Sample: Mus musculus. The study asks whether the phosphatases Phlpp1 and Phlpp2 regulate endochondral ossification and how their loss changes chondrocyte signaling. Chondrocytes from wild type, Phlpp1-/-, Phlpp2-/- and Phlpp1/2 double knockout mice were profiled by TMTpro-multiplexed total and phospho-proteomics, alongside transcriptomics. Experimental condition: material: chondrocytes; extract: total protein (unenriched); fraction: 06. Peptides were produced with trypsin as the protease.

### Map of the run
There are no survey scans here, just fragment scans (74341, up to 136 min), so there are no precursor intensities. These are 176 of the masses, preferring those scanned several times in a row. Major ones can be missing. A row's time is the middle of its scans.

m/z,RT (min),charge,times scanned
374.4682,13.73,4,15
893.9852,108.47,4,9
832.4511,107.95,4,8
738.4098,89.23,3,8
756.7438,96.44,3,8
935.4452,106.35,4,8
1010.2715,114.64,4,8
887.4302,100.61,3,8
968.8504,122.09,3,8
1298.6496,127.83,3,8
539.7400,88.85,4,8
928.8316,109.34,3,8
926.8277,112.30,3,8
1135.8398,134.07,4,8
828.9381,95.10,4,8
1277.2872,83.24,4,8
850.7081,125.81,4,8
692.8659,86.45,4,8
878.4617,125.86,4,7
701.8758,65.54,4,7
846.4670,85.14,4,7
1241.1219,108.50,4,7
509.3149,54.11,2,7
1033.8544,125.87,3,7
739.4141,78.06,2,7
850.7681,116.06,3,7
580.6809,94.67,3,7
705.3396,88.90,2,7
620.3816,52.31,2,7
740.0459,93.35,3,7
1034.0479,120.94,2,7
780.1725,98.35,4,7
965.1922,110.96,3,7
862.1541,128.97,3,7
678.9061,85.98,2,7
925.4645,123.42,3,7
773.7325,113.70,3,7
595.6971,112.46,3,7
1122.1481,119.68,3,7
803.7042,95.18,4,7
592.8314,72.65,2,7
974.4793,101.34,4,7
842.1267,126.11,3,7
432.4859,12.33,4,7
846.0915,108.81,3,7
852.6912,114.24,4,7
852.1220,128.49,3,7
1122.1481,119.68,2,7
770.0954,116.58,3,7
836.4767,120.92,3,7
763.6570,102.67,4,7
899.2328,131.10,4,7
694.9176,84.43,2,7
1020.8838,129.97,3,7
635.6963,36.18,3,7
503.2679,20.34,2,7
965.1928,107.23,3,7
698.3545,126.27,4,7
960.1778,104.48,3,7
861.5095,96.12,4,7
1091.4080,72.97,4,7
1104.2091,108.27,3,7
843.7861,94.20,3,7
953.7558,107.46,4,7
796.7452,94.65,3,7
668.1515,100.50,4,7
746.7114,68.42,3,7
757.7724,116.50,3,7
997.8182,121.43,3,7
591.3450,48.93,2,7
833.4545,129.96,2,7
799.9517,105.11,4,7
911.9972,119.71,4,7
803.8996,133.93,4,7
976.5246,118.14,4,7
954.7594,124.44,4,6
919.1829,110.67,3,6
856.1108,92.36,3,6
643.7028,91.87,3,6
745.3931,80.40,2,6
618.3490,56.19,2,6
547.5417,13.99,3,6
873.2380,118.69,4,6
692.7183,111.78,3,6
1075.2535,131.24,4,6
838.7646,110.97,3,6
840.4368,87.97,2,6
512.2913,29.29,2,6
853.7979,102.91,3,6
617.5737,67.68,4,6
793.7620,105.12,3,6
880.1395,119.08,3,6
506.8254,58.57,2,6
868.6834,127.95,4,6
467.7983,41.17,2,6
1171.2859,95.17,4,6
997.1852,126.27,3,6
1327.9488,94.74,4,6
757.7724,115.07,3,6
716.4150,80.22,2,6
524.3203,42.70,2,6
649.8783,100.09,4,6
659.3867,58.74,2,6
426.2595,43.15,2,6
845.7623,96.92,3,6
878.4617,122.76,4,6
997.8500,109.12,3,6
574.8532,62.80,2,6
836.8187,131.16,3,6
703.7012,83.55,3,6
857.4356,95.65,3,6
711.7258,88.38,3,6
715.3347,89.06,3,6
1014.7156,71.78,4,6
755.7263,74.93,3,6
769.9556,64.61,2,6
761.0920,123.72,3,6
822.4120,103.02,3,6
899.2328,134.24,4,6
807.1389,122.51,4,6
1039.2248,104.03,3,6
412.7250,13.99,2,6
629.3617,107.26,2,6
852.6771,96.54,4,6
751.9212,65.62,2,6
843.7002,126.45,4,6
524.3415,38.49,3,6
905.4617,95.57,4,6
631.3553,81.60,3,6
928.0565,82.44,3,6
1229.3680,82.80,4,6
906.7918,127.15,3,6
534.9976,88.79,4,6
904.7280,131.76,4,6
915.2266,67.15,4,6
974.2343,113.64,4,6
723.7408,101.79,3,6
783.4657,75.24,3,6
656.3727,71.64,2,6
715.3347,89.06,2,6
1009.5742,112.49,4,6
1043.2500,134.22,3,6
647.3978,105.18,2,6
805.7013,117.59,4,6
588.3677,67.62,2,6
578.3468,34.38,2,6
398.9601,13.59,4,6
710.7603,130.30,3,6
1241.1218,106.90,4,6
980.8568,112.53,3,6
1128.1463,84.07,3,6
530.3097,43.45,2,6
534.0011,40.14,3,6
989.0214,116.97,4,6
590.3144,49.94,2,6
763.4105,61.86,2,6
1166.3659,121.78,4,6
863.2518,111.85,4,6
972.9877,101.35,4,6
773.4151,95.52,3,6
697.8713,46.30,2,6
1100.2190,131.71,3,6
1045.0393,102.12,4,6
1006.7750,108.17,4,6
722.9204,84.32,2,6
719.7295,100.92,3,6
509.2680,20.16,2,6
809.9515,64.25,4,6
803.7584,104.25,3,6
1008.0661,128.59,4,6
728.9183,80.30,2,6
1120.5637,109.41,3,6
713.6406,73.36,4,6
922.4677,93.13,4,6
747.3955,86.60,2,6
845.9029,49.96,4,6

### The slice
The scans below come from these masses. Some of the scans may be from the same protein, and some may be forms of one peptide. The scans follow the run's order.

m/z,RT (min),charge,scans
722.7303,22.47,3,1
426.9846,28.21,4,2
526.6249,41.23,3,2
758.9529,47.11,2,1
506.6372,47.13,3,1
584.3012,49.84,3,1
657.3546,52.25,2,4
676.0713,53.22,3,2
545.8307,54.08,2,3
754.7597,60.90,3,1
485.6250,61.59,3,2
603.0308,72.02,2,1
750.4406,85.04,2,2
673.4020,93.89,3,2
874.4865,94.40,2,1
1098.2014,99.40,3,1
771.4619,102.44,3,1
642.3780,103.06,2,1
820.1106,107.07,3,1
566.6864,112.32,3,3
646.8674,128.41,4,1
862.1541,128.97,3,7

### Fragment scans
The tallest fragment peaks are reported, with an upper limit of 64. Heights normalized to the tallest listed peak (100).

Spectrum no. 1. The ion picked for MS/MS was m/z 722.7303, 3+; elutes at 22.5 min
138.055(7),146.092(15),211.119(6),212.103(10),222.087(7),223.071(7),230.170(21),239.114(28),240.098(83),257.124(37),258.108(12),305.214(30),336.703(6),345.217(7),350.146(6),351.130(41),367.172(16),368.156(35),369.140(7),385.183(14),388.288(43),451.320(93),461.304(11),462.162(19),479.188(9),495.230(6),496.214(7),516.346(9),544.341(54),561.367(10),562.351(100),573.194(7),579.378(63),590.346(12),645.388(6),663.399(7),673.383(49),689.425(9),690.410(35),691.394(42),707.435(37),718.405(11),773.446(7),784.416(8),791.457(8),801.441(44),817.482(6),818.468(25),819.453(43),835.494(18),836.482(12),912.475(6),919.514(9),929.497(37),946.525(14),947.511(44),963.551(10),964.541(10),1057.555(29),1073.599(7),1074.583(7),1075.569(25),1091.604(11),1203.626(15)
Ions assigned: 451.32 = y1 +K[+304.2071], 579.38 = y2 +Q, 707.44 = y3 +Q, 835.49 = y4 +Q, 963.55 = y5 +Q, 1091.60 = y6 +Q, 562.35 = b2 +EK[+304.2071], 691.39 = b3 +E, 819.45 = b4 +Q, 947.51 = b5 +Q, 1075.57 = b6 +Q, 1203.63 = b7 +Q, 561.37 = y2-H2O, 689.43 = y3-H2O, 690.41 = y3-NH3, 817.48 = y4-H2O, 818.47 = y4-NH3, 946.53 = y5-NH3, 1074.58 = y6-NH3, 544.34 = b2-H2O, 673.38 = b3-H2O, 801.44 = b4-H2O, 929.50 = b5-H2O, 1057.56 = b6-H2O, 663.40 = a3, 791.46 = a4, 919.51 = a5, 240.10 = internal EQ-H2O, 257.12 = internal QQ, 258.11 = internal EQ, 385.18 = internal QQQ, 305.21 = intact tag
Candidate peptides:
* EK[+304.2071]EQQQQQQQQK[+304.2071]: very strong, 99%
Source protein: ATP-binding cassette sub-family F member 1 (Abcf1, Q6P542)

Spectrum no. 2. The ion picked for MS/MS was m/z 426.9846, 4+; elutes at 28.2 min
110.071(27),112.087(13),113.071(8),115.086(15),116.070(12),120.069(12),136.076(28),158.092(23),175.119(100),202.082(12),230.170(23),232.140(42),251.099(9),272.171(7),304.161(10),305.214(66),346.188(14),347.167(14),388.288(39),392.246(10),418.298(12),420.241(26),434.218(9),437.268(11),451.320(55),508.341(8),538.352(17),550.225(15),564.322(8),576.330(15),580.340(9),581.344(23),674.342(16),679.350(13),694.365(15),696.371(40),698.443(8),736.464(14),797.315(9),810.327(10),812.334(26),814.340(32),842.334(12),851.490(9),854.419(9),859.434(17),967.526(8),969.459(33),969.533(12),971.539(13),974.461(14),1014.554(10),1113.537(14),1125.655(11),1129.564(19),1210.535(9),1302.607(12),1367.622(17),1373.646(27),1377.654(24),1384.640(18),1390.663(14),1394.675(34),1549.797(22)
Ions assigned: 175.12 = y1 +R, 304.16 = y2 +E, 736.46 = y3 +K[+304.2071], 851.49 = y4 +D, 1014.55 = y5 +Y, 420.24 = b1 +[+304.2071]-D, 346.19 = b3++ +RD, 969.46 = b5 +YD, 158.09 = y1-NH3, 674.34 = b3-NH3, 392.25 = a1, 550.23 = internal RDYD, 112.09 = imm R-NH3, 136.08 = imm Y, 305.21 = intact tag
Candidate peptides:
* [+304.2071]-DRDYDK[+304.2071]ER: very strong, 99%
Source protein: Pre-mRNA-splicing factor 38B (Prpf38b, Q80SY5)

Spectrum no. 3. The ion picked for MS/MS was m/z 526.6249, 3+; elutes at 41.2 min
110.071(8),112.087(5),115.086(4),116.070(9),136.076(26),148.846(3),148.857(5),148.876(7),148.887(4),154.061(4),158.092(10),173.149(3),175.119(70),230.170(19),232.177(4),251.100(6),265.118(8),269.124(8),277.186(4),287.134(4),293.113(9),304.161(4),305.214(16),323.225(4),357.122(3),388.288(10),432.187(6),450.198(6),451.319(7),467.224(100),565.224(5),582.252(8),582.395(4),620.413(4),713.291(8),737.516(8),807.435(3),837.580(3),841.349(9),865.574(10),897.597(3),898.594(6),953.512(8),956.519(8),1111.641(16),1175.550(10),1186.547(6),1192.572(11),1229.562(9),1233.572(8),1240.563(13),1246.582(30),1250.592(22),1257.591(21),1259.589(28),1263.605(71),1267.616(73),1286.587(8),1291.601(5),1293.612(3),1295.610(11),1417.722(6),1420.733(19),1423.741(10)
Ions assigned: 175.12 = y1 +R, 304.16 = y2 +E, 467.22 = y3 +Y, 582.25 = y4 +D, 713.29 = y5 +M, 841.35 = y6 +Q, 737.52 = b1 +[+304.2071]-K[+304.2071], 865.57 = b2 +Q, 1111.64 = b4 +MD, 158.09 = y1-NH3, 287.13 = y2-NH3, 450.20 = y3-NH3, 565.22 = y4-NH3, 837.58 = a2, 112.09 = imm R-NH3, 136.08 = imm Y, 305.21 = intact tag
Candidate peptides:
* [+304.2071]-K[+304.2071]QMDYER: very strong, 99%
Source protein: ATP-binding cassette sub-family F member 1 (Abcf1, Q6P542)

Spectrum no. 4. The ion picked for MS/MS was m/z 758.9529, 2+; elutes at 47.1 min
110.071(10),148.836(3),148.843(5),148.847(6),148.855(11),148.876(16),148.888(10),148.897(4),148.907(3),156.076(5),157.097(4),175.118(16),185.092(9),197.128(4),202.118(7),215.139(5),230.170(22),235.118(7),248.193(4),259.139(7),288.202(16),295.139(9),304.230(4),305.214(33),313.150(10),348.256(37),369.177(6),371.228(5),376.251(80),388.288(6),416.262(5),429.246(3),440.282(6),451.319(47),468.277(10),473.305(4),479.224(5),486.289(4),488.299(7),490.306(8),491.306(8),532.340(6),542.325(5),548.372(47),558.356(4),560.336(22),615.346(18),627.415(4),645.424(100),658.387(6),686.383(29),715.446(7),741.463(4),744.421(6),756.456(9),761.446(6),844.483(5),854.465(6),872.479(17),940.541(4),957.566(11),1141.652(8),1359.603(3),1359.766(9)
Ions assigned: 451.32 = y1 +K[+304.2071], 548.37 = y2 +P, 645.42 = y3 +P, 957.57 = y6 +PSQ, 1141.65 = y8 +PS, 376.25 = b1 +[+304.2071]-A, 473.31 = b2 +P, 560.34 = b3 +S, 744.42 = b5 +PS, 872.48 = b6 +Q, 627.42 = y3-H2O, 756.46 = y4-NH3, 940.54 = y6-NH3, 542.33 = b3-H2O, 854.47 = b6-H2O, 348.26 = a1, 532.34 = a3, 844.48 = a6, 157.10 = internal PS-CO, 185.09 = internal PS, 295.14 = internal PSQ-H2O, 313.15 = internal PSQ, 369.18 = internal PSPS, 305.21 = intact tag
Candidate peptides:
* [+304.2071]-APSPSQPPK[+304.2071]: very strong, 99%
Source protein: Sister chromatid cohesion protein PDS5 homolog B (Pds5b, Q4VA53)

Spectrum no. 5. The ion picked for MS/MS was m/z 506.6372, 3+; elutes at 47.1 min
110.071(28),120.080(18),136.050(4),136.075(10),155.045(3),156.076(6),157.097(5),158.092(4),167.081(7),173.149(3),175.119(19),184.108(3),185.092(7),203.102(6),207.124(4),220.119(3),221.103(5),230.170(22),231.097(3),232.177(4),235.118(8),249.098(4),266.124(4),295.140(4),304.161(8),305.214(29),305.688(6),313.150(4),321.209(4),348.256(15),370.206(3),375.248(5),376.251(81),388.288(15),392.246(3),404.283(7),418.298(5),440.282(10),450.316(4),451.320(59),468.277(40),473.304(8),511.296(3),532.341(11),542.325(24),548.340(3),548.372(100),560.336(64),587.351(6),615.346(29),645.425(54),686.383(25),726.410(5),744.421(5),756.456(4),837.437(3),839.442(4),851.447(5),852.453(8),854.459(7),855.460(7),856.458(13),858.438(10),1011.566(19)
Ions assigned: 451.32 = y1 +K[+304.2071], 548.37 = y2 +P, 645.43 = y3 +P, 376.25 = b1 +[+304.2071]-A, 473.30 = b2 +P, 560.34 = b3 +S, 744.42 = b5 +PS, 756.46 = y4-NH3, 542.33 = b3-H2O, 726.41 = b5-H2O, 855.46 = b6-NH3, 348.26 = a1, 532.34 = a3, 157.10 = internal PS-CO, 167.08 = internal PS-H2O, 185.09 = internal PS, 295.14 = internal PSQ-H2O, 313.15 = internal PSQ, 305.21 = intact tag, 856.46 = b6-NH3 isotope
Candidate peptides:
* [+304.2071]-APSPSQPPK[+304.2071] with an M+1 precursor: very strong, 99%
Source protein: Sister chromatid cohesion protein PDS5 homolog B (Pds5b, Q4VA53)

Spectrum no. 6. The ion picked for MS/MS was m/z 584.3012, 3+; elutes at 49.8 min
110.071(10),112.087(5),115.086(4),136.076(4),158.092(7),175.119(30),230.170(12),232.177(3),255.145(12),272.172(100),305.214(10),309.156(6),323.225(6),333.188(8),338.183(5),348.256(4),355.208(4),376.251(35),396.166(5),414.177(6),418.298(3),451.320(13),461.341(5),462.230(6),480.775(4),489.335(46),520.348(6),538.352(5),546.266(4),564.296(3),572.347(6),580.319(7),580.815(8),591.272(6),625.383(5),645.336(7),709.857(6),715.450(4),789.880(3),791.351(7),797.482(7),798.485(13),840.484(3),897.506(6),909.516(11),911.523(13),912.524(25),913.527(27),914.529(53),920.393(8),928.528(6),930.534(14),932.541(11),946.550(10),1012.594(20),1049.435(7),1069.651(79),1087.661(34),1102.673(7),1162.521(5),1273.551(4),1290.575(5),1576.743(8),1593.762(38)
Ions assigned: 175.12 = y1 +R, 333.19 = y3 +AS, 462.23 = y4 +E, 591.27 = y5 +E, 791.35 = y7 +AE, 920.39 = y8 +E, 1049.44 = y9 +E, 1162.52 = y10 +L, 1290.58 = y11 +Q, 480.78 = b5++, 580.82 = b7++ +AE, 645.34 = b8++ +E, 709.86 = b9++ +E, 158.09 = y1-NH3, 1273.55 = y11-NH3, 572.35 = b2-NH3, 112.09 = imm R-NH3, 305.21 = intact tag
Candidate peptides:
* [+304.2071]-RQLEEAEEEASR: strong, 90%
Source protein: Myosin-14 (Myh14, Q6URW6)

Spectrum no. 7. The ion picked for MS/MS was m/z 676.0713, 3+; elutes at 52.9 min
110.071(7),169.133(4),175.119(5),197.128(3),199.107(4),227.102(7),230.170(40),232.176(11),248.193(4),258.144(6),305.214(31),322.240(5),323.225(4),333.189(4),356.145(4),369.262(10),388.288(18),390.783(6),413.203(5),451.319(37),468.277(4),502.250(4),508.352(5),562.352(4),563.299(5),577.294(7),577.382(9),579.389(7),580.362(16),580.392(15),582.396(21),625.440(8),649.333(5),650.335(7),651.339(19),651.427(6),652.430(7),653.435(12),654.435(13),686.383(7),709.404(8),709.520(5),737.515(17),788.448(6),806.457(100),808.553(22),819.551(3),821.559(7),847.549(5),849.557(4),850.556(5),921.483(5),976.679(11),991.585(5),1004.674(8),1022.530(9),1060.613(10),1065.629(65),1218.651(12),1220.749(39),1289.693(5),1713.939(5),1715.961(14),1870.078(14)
Ions assigned: 451.32 = y1 +K[+304.2071], 580.36 = y2 +E, 709.40 = y3 +E, 806.46 = y4 +P, 921.48 = y5 +D, 1022.53 = y6 +T, 1218.65 = y8 +PV, 1289.69 = y9 +A, 737.52 = b1 +[+304.2071]-K[+304.2071], 369.26 = b1++, 808.55 = b2 +A, 1004.67 = b4 +PV, 1220.75 = b6 +TD, 788.45 = b9++ +PEE, 562.35 = y2-H2O, 709.52 = a1, 976.68 = a4, 356.15 = internal PEE, 413.20 = internal PVTD, 305.21 = intact tag
Candidate peptides:
* [+304.2071]-K[+304.2071]APVTDPEEK[+304.2071]: very strong, 99%
Source protein: Sister chromatid cohesion protein PDS5 homolog B (Pds5b, Q4VA53)

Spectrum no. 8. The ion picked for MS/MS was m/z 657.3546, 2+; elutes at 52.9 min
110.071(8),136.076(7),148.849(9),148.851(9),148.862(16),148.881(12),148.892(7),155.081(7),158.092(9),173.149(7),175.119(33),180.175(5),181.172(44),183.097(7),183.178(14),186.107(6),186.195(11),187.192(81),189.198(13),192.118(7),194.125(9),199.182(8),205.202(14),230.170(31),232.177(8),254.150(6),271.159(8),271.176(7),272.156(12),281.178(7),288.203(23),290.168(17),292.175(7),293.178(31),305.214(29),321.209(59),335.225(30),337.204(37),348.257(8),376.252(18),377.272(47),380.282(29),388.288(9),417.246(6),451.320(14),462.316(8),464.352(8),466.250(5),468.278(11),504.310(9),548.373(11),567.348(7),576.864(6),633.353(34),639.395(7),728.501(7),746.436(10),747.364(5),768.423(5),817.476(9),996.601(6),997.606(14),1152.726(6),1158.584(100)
Ions assigned: 175.12 = y1 +R, 417.25 = y3 +LE, 376.25 = b1 +[+304.2071]-A, 504.31 = b2 +Q, 768.42 = b4 +TY, 158.09 = y1-NH3, 348.26 = a1, 136.08 = imm Y, 305.21 = intact tag
Candidate peptides:
* [+304.2071]-AQTYELER: strong, 85%
* [+304.2071]-AQTYEELR: very weak, 5%
The peaks leave doubt about the order of one residue pair.
Source protein: Homeobox protein Nkx-2.2 (Nkx2-2, P42586)

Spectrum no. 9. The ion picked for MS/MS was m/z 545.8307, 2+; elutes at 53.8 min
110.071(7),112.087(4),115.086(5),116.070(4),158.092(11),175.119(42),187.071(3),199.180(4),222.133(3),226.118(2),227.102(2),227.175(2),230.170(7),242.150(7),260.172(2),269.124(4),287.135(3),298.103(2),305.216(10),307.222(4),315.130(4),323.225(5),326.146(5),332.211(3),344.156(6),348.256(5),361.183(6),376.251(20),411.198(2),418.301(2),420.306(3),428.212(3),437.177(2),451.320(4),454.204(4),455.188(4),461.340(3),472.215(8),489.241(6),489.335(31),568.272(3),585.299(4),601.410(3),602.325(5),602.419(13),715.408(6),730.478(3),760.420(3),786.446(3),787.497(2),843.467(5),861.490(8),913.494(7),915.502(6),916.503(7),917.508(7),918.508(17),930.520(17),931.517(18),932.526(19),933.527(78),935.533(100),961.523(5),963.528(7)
Ions assigned: 175.12 = y1 +R, 361.18 = y3 +GE, 489.24 = y4 +Q, 602.33 = y5 +L, 715.41 = y6 +L, 376.25 = b1 +[+304.2071]-A, 489.34 = b2 +L, 602.42 = b3 +L, 730.48 = b4 +Q, 787.50 = b5 +G, 158.09 = y1-NH3, 287.14 = y2-NH3, 344.16 = y3-NH3, 472.22 = y4-NH3, 585.30 = y5-NH3, 348.26 = a1, 461.34 = a2, 315.13 = internal QGE, 428.21 = internal LQGE, 112.09 = imm R-NH3, 305.22 = intact tag
Candidate peptides:
* [+304.2071]-ALLQGER: very strong, 99%
Source protein: Pleckstrin homology-like domain family B member 1 (Phldb1, Q6PDH0)

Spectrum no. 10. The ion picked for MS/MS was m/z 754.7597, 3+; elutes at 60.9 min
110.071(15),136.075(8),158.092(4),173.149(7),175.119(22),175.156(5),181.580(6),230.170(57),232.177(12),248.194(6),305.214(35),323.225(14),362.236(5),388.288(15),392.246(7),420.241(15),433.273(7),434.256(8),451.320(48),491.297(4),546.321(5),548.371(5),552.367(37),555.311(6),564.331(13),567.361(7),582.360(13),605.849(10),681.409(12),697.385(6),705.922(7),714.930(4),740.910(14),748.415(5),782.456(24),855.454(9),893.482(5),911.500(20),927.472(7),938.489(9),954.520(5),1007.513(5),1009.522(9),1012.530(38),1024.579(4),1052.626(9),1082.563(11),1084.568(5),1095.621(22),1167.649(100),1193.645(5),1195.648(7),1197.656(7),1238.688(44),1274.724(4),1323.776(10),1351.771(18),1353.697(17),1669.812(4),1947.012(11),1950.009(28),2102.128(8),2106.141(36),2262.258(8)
Ions assigned: 451.32 = y1 +K[+304.2071], 552.37 = y2 +T, 681.41 = y3 +E, 782.46 = y4 +T, 911.50 = y5 +E, 1024.58 = y6 +L, 1095.62 = y7 +A, 420.24 = b1 +[+304.2071]-D, 491.30 = b3++ +K[+304.2071]E, 1052.63 = b4 +A, 1167.65 = b5 +D, 1238.69 = b6 +A, 1351.77 = b7 +L, 740.91 = b8++ +E, 893.48 = y5-H2O, 392.25 = a1, 1323.78 = a7, 2262.26 = p, 748.42 = internal K[+304.2071]EAD, 305.21 = intact tag
Candidate peptides:
* [+304.2071]-DK[+304.2071]EADALETETK[+304.2071]: very strong, 99%
Source protein: Pleckstrin homology-like domain family B member 1 (Phldb1, Q6PDH0)

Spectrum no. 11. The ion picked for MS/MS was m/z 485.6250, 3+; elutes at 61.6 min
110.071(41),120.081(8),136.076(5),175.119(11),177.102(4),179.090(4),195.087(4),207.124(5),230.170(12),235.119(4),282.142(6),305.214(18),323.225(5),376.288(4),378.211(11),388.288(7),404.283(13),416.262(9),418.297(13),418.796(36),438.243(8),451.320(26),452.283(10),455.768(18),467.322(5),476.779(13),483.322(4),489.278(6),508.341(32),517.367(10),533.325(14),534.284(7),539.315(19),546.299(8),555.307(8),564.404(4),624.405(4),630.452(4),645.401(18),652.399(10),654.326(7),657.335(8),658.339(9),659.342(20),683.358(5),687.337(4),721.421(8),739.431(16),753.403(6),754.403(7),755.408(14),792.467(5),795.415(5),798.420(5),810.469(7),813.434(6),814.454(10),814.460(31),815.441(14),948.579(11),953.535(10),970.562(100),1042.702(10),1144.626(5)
Ions assigned: 451.32 = y1 +K[+304.2071], 508.34 = y2 +G, 645.40 = y3 +H, 452.28 = b1 +[+304.2071]-F, 539.32 = b2 +S, 652.40 = b3 +I, 739.43 = b4 +S, 810.47 = b5 +A, 721.42 = b4-H2O, 624.41 = a3, 110.07 = imm H, 120.08 = imm F, 305.21 = intact tag
Candidate peptides:
* [+304.2071]-FSISAHGK[+304.2071]: very strong, 99%
Source protein: ATP-binding cassette sub-family F member 1 (Abcf1, Q6P542)

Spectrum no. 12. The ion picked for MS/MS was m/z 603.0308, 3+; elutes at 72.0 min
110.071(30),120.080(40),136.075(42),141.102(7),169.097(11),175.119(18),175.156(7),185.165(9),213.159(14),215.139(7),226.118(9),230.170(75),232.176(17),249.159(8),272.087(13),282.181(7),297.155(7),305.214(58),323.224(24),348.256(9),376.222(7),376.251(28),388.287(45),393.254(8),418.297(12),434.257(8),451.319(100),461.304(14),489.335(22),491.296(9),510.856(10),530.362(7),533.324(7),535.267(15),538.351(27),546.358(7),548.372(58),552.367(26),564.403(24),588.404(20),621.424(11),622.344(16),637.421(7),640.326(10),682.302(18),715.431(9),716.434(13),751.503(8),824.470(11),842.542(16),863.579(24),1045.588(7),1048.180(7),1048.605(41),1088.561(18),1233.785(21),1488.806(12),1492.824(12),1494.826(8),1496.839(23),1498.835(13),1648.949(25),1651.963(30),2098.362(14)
Ions assigned: 451.32 = y1 +K[+304.2071], 564.40 = y2 +L, 491.30 = b3++ +[+304.2071]-K[+304.2071]ED, 622.34 = b5++ +FD, 120.08 = imm F, 305.21 = intact tag
Candidate peptides:
* [+304.2071]-K[+304.2071]EDFDLK[+304.2071]: very weak, 25%
Source protein: Pleckstrin homology-like domain family B member 1 (Phldb1, Q6PDH0), if the peptide is right

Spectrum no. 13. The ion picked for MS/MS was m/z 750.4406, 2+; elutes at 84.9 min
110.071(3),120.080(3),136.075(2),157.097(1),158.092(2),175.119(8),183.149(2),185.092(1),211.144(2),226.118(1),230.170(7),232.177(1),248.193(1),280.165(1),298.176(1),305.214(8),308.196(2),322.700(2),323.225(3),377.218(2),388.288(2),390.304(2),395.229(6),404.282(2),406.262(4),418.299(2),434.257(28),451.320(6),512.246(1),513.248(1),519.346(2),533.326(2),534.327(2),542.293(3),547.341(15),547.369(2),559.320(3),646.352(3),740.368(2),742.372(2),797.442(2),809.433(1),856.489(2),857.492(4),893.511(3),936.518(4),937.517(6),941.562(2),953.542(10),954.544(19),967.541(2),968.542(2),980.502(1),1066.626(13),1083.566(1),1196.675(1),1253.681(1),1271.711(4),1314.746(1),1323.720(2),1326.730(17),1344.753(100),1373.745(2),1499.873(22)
Ions assigned: 175.12 = y1 +R, 559.32 = y5, 280.17 = y5++, 646.35 = y6 +S, 856.49 = y8 +PL, 953.54 = y9 +P, 1066.63 = y10 +L, 434.26 = b1 +[+304.2071]-E, 547.34 = b2 +L, 941.56 = b6, 158.09 = y1-NH3, 542.29 = y5-NH3, 936.52 = y9-NH3, 406.26 = a1, 519.35 = a2, 1499.87 = p, 298.18 = internal PLS, 308.20 = internal LPP, 395.23 = internal PPLS, 305.21 = intact tag
Candidate peptides:
* [+304.2071]-ELPPLSPSLSR: very strong, 99%
Source protein: Pleckstrin homology-like domain family B member 1 (Phldb1, Q6PDH0)

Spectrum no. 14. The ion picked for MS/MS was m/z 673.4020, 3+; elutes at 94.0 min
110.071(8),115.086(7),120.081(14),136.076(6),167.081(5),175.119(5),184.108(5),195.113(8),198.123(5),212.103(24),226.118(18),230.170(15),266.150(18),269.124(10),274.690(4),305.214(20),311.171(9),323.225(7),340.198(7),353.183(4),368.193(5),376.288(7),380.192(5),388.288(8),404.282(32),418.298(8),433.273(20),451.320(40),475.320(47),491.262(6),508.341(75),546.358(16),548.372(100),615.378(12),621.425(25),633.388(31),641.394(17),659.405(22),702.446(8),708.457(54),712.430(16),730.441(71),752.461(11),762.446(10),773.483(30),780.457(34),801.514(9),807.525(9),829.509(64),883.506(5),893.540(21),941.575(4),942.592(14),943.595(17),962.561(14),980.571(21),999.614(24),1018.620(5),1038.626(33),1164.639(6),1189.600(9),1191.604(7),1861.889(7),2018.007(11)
Ions assigned: 451.32 = y1 +K[+304.2071], 548.37 = y2 +P, 274.69 = y2++, 773.48 = y4 +PQ, 941.58 = y6 +PA, 1038.63 = y7 +P, 433.27 = b1 +[+304.2071]-Q, 546.36 = b2 +L, 633.39 = b3 +S, 780.46 = b4 +F, 893.54 = b5 +I, 980.57 = b6 +S, 659.41 = y3-NH3, 615.38 = b3-H2O, 762.45 = b4-H2O, 962.56 = b6-H2O, 752.46 = a4, 266.15 = internal PPA, 353.18 = internal SPPA, 491.26 = internal PPAPQ, 120.08 = imm F, 305.21 = intact tag
Candidate peptides:
* [+304.2071]-QLSFISPPAPQPK[+304.2071]: very strong, 99%
Source protein: U4/U6 small nuclear ribonucleoprotein Prp3 (Prpf3, Q922U1)
Probably co-isolated: [+304.2071]-VAPSAVLGPNVSIGK[+304.2071] [z=3] - 475.32 = b2, 508.34 = y2, 621.43 = y3, 708.46 = y4, 730.44 = b5, 807.53 = y5, 829.51 = b6, 942.59 = b7, 999.61 = b8, 1018.62 = y7

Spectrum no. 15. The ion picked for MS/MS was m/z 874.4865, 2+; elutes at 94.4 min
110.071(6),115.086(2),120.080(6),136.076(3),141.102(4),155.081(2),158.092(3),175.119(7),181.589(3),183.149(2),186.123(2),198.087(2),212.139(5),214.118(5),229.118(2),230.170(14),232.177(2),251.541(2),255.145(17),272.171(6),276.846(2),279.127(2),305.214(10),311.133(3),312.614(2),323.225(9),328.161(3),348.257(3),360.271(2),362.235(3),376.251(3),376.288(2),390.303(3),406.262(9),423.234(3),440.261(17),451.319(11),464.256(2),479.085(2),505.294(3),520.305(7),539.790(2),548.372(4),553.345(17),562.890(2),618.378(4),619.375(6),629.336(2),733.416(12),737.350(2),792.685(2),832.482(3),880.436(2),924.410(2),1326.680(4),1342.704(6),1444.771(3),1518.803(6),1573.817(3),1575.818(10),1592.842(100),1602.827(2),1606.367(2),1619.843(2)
Ions assigned: 175.12 = y1 +R, 272.17 = y2 +P, 440.26 = y4 +PA, 553.35 = y5 +L, 1342.70 = y12, 406.26 = b1 +[+304.2071]-T, 520.31 = b2 +N, 619.38 = b3 +V, 733.42 = b4 +N, 832.48 = b5 +V, 158.09 = y1-NH3, 255.15 = y2-NH3, 423.23 = y4-NH3, 328.16 = internal NVN, 120.08 = imm F, 305.21 = intact tag
Candidate peptides:
* [+304.2071]-TNVNVFSELPAPR: very strong, 99%
Source protein: Retinoic acid-induced protein 3 (Gprc5a, Q8BHL4)

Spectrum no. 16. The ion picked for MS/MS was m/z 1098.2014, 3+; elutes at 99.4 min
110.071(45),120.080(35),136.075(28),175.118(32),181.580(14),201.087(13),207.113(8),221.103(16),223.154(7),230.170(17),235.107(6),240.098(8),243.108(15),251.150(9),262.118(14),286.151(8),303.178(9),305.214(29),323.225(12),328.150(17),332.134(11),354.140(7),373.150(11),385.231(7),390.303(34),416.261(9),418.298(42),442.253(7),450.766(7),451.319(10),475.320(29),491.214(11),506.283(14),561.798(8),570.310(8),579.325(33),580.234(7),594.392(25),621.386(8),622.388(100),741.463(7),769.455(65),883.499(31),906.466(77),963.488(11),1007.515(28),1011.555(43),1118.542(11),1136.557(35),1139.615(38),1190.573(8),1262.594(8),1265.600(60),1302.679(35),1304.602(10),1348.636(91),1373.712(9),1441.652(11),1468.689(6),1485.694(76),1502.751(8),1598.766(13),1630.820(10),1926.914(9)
Ions assigned: 175.12 = y1 +R, 303.18 = y2 +Q, 416.26 = y3 +L, 579.33 = y4 +Y, 906.47 = y7 +PTE, 1007.52 = y8 +T, 1136.56 = y9 +E, 1265.60 = y10 +E, 418.30 = b1 +[+304.2071]-I, 475.32 = b2 +G, 622.39 = b3 +F, 769.46 = b4 +F, 883.50 = b5 +N, 1011.56 = b6 +Q, 1139.62 = b7 +Q, 1302.68 = b8 +Y, 1373.71 = b9 +A, 1502.75 = b10 +E, 1630.82 = b11 +Q, 286.15 = y2-NH3, 1118.54 = y9-H2O, 1485.69 = y12-CH4SO, 1926.91 = y16-CH4SO, 1348.64 = b20-H2O++, 390.30 = a1, 594.39 = a3, 741.46 = a4, 201.09 = internal AE, 207.11 = internal YA-CO, 223.15 = internal LH-CO, 235.11 = internal YA, 243.11 = internal NQ, 251.15 = internal LH, 262.12 = internal FN, 328.15 = internal ETP, 491.21 = internal PTEY, 110.07 = imm H, 120.08 = imm F, 136.08 = imm Y, 305.21 = intact tag
Candidate peptides:
* [+304.2071]-IGFFNQQYAEQLHM[+15.9949]EETPTEYLQR: very strong, 99%
Source protein: ATP-binding cassette sub-family F member 1 (Abcf1, Q6P542)

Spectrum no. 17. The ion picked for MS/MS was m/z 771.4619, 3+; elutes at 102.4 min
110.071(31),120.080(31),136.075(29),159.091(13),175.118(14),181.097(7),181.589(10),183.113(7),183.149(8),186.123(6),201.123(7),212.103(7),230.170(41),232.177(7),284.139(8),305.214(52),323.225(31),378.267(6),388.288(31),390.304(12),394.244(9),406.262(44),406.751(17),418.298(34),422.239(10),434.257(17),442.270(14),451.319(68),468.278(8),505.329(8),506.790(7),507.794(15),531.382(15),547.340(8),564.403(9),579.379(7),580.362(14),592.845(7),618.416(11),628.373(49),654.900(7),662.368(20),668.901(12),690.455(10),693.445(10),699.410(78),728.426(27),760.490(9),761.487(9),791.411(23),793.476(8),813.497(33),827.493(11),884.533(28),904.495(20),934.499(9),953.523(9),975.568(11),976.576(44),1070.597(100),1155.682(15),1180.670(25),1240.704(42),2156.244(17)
Ions assigned: 451.32 = y1 +K[+304.2071], 580.36 = y2 +E, 693.45 = y3 +I, 976.58 = y5 +PW, 761.49 = y7++ +LK[+304.2071], 434.26 = b1 +[+304.2071]-E, 547.34 = b2 +L, 662.37 = b3 +D, 791.41 = b4 +E, 904.50 = b5 +L, 668.90 = b6++ +K[+304.2071], 406.26 = a1, 159.09 = imm W, 305.21 = intact tag
Candidate peptides:
* [+304.2071]-ELDELK[+304.2071]PWIEK[+304.2071]: very strong, 99%
Source protein: U4/U6 small nuclear ribonucleoprotein Prp3 (Prpf3, Q922U1)

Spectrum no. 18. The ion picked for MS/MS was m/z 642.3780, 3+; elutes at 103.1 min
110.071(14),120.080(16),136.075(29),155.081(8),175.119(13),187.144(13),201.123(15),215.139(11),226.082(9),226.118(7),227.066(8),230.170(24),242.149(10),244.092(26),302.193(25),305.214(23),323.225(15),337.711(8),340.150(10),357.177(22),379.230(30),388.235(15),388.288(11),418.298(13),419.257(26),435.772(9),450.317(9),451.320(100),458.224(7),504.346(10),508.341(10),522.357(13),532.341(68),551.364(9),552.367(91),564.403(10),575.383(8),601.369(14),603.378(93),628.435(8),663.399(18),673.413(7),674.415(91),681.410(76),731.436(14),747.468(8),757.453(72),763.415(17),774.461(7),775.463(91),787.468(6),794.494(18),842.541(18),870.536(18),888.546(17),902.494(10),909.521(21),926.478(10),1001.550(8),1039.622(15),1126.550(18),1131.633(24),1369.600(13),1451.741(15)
Ions assigned: 451.32 = y1 +K[+304.2071], 552.37 = y2 +T, 681.41 = y3 +E, 794.49 = y4 +I, 909.52 = y5 +D, 419.26 = b1 +[+304.2071]-N, 532.34 = b2 +L, 603.38 = b3 +A, 674.42 = b4 +A, 775.46 = b5 +T, 888.55 = b6 +L, 1131.63 = b8 +QD, 663.40 = y3-H2O, 757.45 = b5-H2O, 870.54 = b6-H2O, 504.35 = a2, 575.38 = a3, 747.47 = a5, 187.14 = internal TL-CO, 215.14 = internal TL, 242.15 = internal LQ, 244.09 = internal QD, 357.18 = internal LQD, 458.22 = internal TLQD, 305.21 = intact tag
Candidate peptides:
* [+304.2071]-NLAATLQDIETK[+304.2071]: very strong, 99%
Source protein: Pleckstrin homology-like domain family B member 1 (Phldb1, Q6PDH0)

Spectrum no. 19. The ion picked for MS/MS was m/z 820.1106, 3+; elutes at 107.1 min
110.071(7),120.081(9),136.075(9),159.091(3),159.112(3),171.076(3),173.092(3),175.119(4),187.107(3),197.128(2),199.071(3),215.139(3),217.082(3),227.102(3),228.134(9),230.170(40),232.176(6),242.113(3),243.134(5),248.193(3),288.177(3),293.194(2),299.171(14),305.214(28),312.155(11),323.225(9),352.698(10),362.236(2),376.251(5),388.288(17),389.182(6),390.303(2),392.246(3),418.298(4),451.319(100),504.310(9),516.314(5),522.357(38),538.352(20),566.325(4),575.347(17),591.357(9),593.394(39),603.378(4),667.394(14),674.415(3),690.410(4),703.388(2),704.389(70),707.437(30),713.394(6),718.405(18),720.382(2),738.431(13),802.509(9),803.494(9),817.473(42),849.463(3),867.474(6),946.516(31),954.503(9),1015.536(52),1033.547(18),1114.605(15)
Ions assigned: 451.32 = y1 +K[+304.2071], 538.35 = y2 +S, 667.39 = y3 +E, 738.43 = y4 +A, 867.47 = y5 +E, 954.50 = y6 +S, 713.39 = y11++, 376.25 = b1 +[+304.2071]-A, 504.31 = b2 +Q, 575.35 = b3 +A, 704.39 = b4 +E, 817.47 = b5 +L, 946.52 = b6 +E, 1033.55 = b7 +S, 849.46 = y5-H2O, 1015.54 = b7-H2O, 1114.61 = b8-H2O, 159.11 = internal SV-CO, 173.09 = internal TA, 187.11 = internal SV, 199.07 = internal ES-H2O, 215.14 = internal EL-CO, 217.08 = internal ES, 243.13 = internal EL, 305.21 = intact tag
Candidate peptides:
* [+304.2071]-AQAELESVSTALSEAESK[+304.2071]: very strong, 99%
Source protein: Myosin-14 (Myh14, Q6URW6)

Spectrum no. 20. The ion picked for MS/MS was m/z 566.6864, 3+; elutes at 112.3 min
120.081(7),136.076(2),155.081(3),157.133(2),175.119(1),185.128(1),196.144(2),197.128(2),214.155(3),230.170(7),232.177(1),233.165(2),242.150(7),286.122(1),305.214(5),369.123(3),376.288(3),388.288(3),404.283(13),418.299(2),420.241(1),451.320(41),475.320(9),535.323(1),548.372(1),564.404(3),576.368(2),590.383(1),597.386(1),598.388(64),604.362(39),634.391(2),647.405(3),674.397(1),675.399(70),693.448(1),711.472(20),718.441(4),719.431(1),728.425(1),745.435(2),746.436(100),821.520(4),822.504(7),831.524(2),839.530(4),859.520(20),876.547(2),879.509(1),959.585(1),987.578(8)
Ions assigned: 451.32 = y1 +K[+304.2071], 598.39 = y2 +F, 711.47 = y3 +I, 839.53 = y4 +Q, 404.28 = b1 +[+304.2071]-V, 475.32 = b2 +A, 604.36 = b3 +E, 675.40 = b4 +A, 746.44 = b5 +A, 859.52 = b6 +L, 987.58 = b7 +Q, 821.52 = y4-H2O, 822.50 = y4-NH3, 728.43 = b5-H2O, 376.29 = a1, 576.37 = a3, 647.41 = a4, 718.44 = a5, 831.52 = a6, 959.59 = a7, 157.13 = internal AL-CO, 185.13 = internal AL, 214.16 = internal LQ-CO, 242.15 = internal LQ, 120.08 = imm F, 305.21 = intact tag
Candidate peptides:
* [+304.2071]-VAEAALQIFK[+304.2071]: very strong, 99%
Source protein: Sister chromatid cohesion protein PDS5 homolog B (Pds5b, Q4VA53)

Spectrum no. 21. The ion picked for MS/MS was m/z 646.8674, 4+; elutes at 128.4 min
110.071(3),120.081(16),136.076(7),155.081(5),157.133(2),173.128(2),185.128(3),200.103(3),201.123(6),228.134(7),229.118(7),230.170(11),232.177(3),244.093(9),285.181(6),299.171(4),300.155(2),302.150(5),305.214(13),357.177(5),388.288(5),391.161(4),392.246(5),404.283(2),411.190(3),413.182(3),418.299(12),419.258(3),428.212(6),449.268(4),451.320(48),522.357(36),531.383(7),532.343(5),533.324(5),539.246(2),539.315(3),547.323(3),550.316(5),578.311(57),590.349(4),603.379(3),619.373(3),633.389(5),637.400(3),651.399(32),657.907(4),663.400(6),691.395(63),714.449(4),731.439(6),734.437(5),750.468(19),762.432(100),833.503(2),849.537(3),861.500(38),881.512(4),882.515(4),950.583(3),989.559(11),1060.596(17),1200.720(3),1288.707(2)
Ions assigned: 451.32 = y1 +K[+304.2071], 522.36 = y2 +A, 651.40 = y3 +E, 750.47 = y4 +V, 849.54 = y5 +V, 950.58 = y6 +T, 392.25 = b1 +[+304.2071]-S, 449.27 = b2 +G, 578.31 = b3 +E, 691.40 = b4 +L, 762.43 = b5 +A, 861.50 = b6 +V, 989.56 = b7 +Q, 1060.60 = b8 +A, 1288.71 = b10 +LD, 633.39 = y3-H2O, 550.32 = a3, 663.40 = a4, 734.44 = a5, 833.50 = a6, 157.13 = internal LA-CO, 173.13 = internal TV-CO, 185.13 = internal LA, 200.10 = internal QA, 201.12 = internal TV, 228.13 = internal VQ, 229.12 = internal LD, 244.09 = internal DQ, 299.17 = internal AVQ, 300.16 = internal GEL, 357.18 = internal LDQ, 391.16 = internal DQF, 428.21 = internal QALD, 120.08 = imm F, 305.21 = intact tag
Candidate peptides:
* [+304.2071]-SGELAVQALDQFATVVEAK[+304.2071]: very strong, 99%
Source protein: Very long-chain specific acyl-CoA dehydrogenase, mitochondrial (Acadvl, P50544)

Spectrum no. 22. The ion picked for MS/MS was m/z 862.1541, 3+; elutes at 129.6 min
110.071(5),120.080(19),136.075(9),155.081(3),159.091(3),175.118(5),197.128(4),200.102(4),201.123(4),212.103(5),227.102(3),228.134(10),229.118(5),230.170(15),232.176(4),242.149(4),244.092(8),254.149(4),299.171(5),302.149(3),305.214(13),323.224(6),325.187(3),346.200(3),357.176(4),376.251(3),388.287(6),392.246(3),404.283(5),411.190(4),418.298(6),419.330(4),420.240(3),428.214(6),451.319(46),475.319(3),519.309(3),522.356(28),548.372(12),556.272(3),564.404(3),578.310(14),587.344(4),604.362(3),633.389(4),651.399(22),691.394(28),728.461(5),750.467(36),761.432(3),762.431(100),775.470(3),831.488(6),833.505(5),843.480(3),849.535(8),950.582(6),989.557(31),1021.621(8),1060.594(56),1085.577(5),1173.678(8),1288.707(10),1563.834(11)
Same neutral mass as scan 21, at another charge. Recurring here: that scan's b8, b10, y1, y2, y3, y4, y5 and y6.
Ions assigned: 451.32 = y1 +K[+304.2071], 522.36 = y2 +A, 651.40 = y3 +E, 750.47 = y4 +V, 849.54 = y5 +V, 950.58 = y6 +T, 1021.62 = y7 +A, 392.25 = b1 +[+304.2071]-S, 578.31 = b3 +GE, 691.39 = b4 +L, 762.43 = b5 +A, 989.56 = b7 +VQ, 1060.59 = b8 +A, 1173.68 = b9 +L, 1288.71 = b10 +D, 1563.83 = b12 +QF, 633.39 = y3-H2O, 200.10 = internal QA, 201.12 = internal TV, 228.13 = internal VQ, 229.12 = internal LD, 244.09 = internal DQ, 299.17 = internal AVQ, 357.18 = internal LDQ, 428.21 = internal QALD, 120.08 = imm F, 305.21 = intact tag
Candidate peptides:
* [+304.2071]-SGELAVQALDQFATVVEAK[+304.2071]: very strong, 99%
Source protein: Very long-chain specific acyl-CoA dehydrogenase, mitochondrial (Acadvl, P50544)

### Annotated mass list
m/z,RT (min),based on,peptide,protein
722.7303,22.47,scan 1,EK[+304.2071]EQQQQQQQQK[+304.2071],Abcf1
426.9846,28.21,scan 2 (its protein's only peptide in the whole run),[+304.2071]-DRDYDK[+304.2071]ER,Prpf38b (rests on one peptide)
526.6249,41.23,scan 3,[+304.2071]-K[+304.2071]QMDYER,Abcf1
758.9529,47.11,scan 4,[+304.2071]-APSPSQPPK[+304.2071],Pds5b
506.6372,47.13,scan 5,[+304.2071]-APSPSQPPK[+304.2071] with an M+1 precursor,Pds5b
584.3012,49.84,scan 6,[+304.2071]-RQLEEAEEEASR,Myh14
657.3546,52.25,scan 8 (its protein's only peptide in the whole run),[+304.2071]-AQTYELER,Nkx2-2 (rests on one peptide)
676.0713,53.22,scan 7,[+304.2071]-K[+304.2071]APVTDPEEK[+304.2071],Pds5b
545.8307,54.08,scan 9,[+304.2071]-ALLQGER,Phldb1
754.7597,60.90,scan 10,[+304.2071]-DK[+304.2071]EADALETETK[+304.2071],Phldb1
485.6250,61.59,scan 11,[+304.2071]-FSISAHGK[+304.2071],Abcf1
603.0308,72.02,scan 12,[+304.2071]-K[+304.2071]EDFDLK[+304.2071] (only a guess),"Phldb1, if the peptide is right"
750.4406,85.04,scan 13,[+304.2071]-ELPPLSPSLSR,Phldb1
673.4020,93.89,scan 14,[+304.2071]-QLSFISPPAPQPK[+304.2071],Prpf3
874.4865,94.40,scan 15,[+304.2071]-TNVNVFSELPAPR,Gprc5a
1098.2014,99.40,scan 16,[+304.2071]-IGFFNQQYAEQLHM[+15.9949]EETPTEYLQR,Abcf1
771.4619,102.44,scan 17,[+304.2071]-ELDELK[+304.2071]PWIEK[+304.2071],Prpf3
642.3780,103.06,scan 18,[+304.2071]-NLAATLQDIETK[+304.2071],Phldb1
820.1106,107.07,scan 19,[+304.2071]-AQAELESVSTALSEAESK[+304.2071],Myh14
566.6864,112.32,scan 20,[+304.2071]-VAEAALQIFK[+304.2071],Pds5b
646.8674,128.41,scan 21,[+304.2071]-SGELAVQALDQFATVVEAK[+304.2071],Acadvl
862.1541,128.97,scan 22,[+304.2071]-SGELAVQALDQFATVVEAK[+304.2071],Acadvl

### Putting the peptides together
- Scans 1, 3, 11 and 16: 4 peptides of ATP-binding cassette sub-family F member 1 (Abcf1, Q6P542). These scans cover residues 61-72, 255-261, 301-308 and 682-705 of its 837 residues.
- Scans 4, 5, 7 and 20: 3 peptides of Sister chromatid cohesion protein PDS5 homolog B (Pds5b, Q4VA53). These scans cover residues 684-693, 1217-1226 and 1379-1387 of its 1446 residues.
- Scans 6 and 19: 2 peptides of Myosin-14 (Myh14, Q6URW6). These scans cover residues 1306-1323 and 1905-1916 of its 2000 residues.
- Scans 9, 10, 13 and 18: 4 peptides of Pleckstrin homology-like domain family B member 1 (Phldb1, Q6PDH0). These scans cover residues 458-468, 758-764, 797-808 and 1026-1037 of its 1371 residues. Scan 12 may belong here too.
- Scans 14 and 17: 2 peptides of U4/U6 small nuclear ribonucleoprotein Prp3 (Prpf3, Q922U1). These scans cover residues 7-17 and 159-171 of its 683 residues.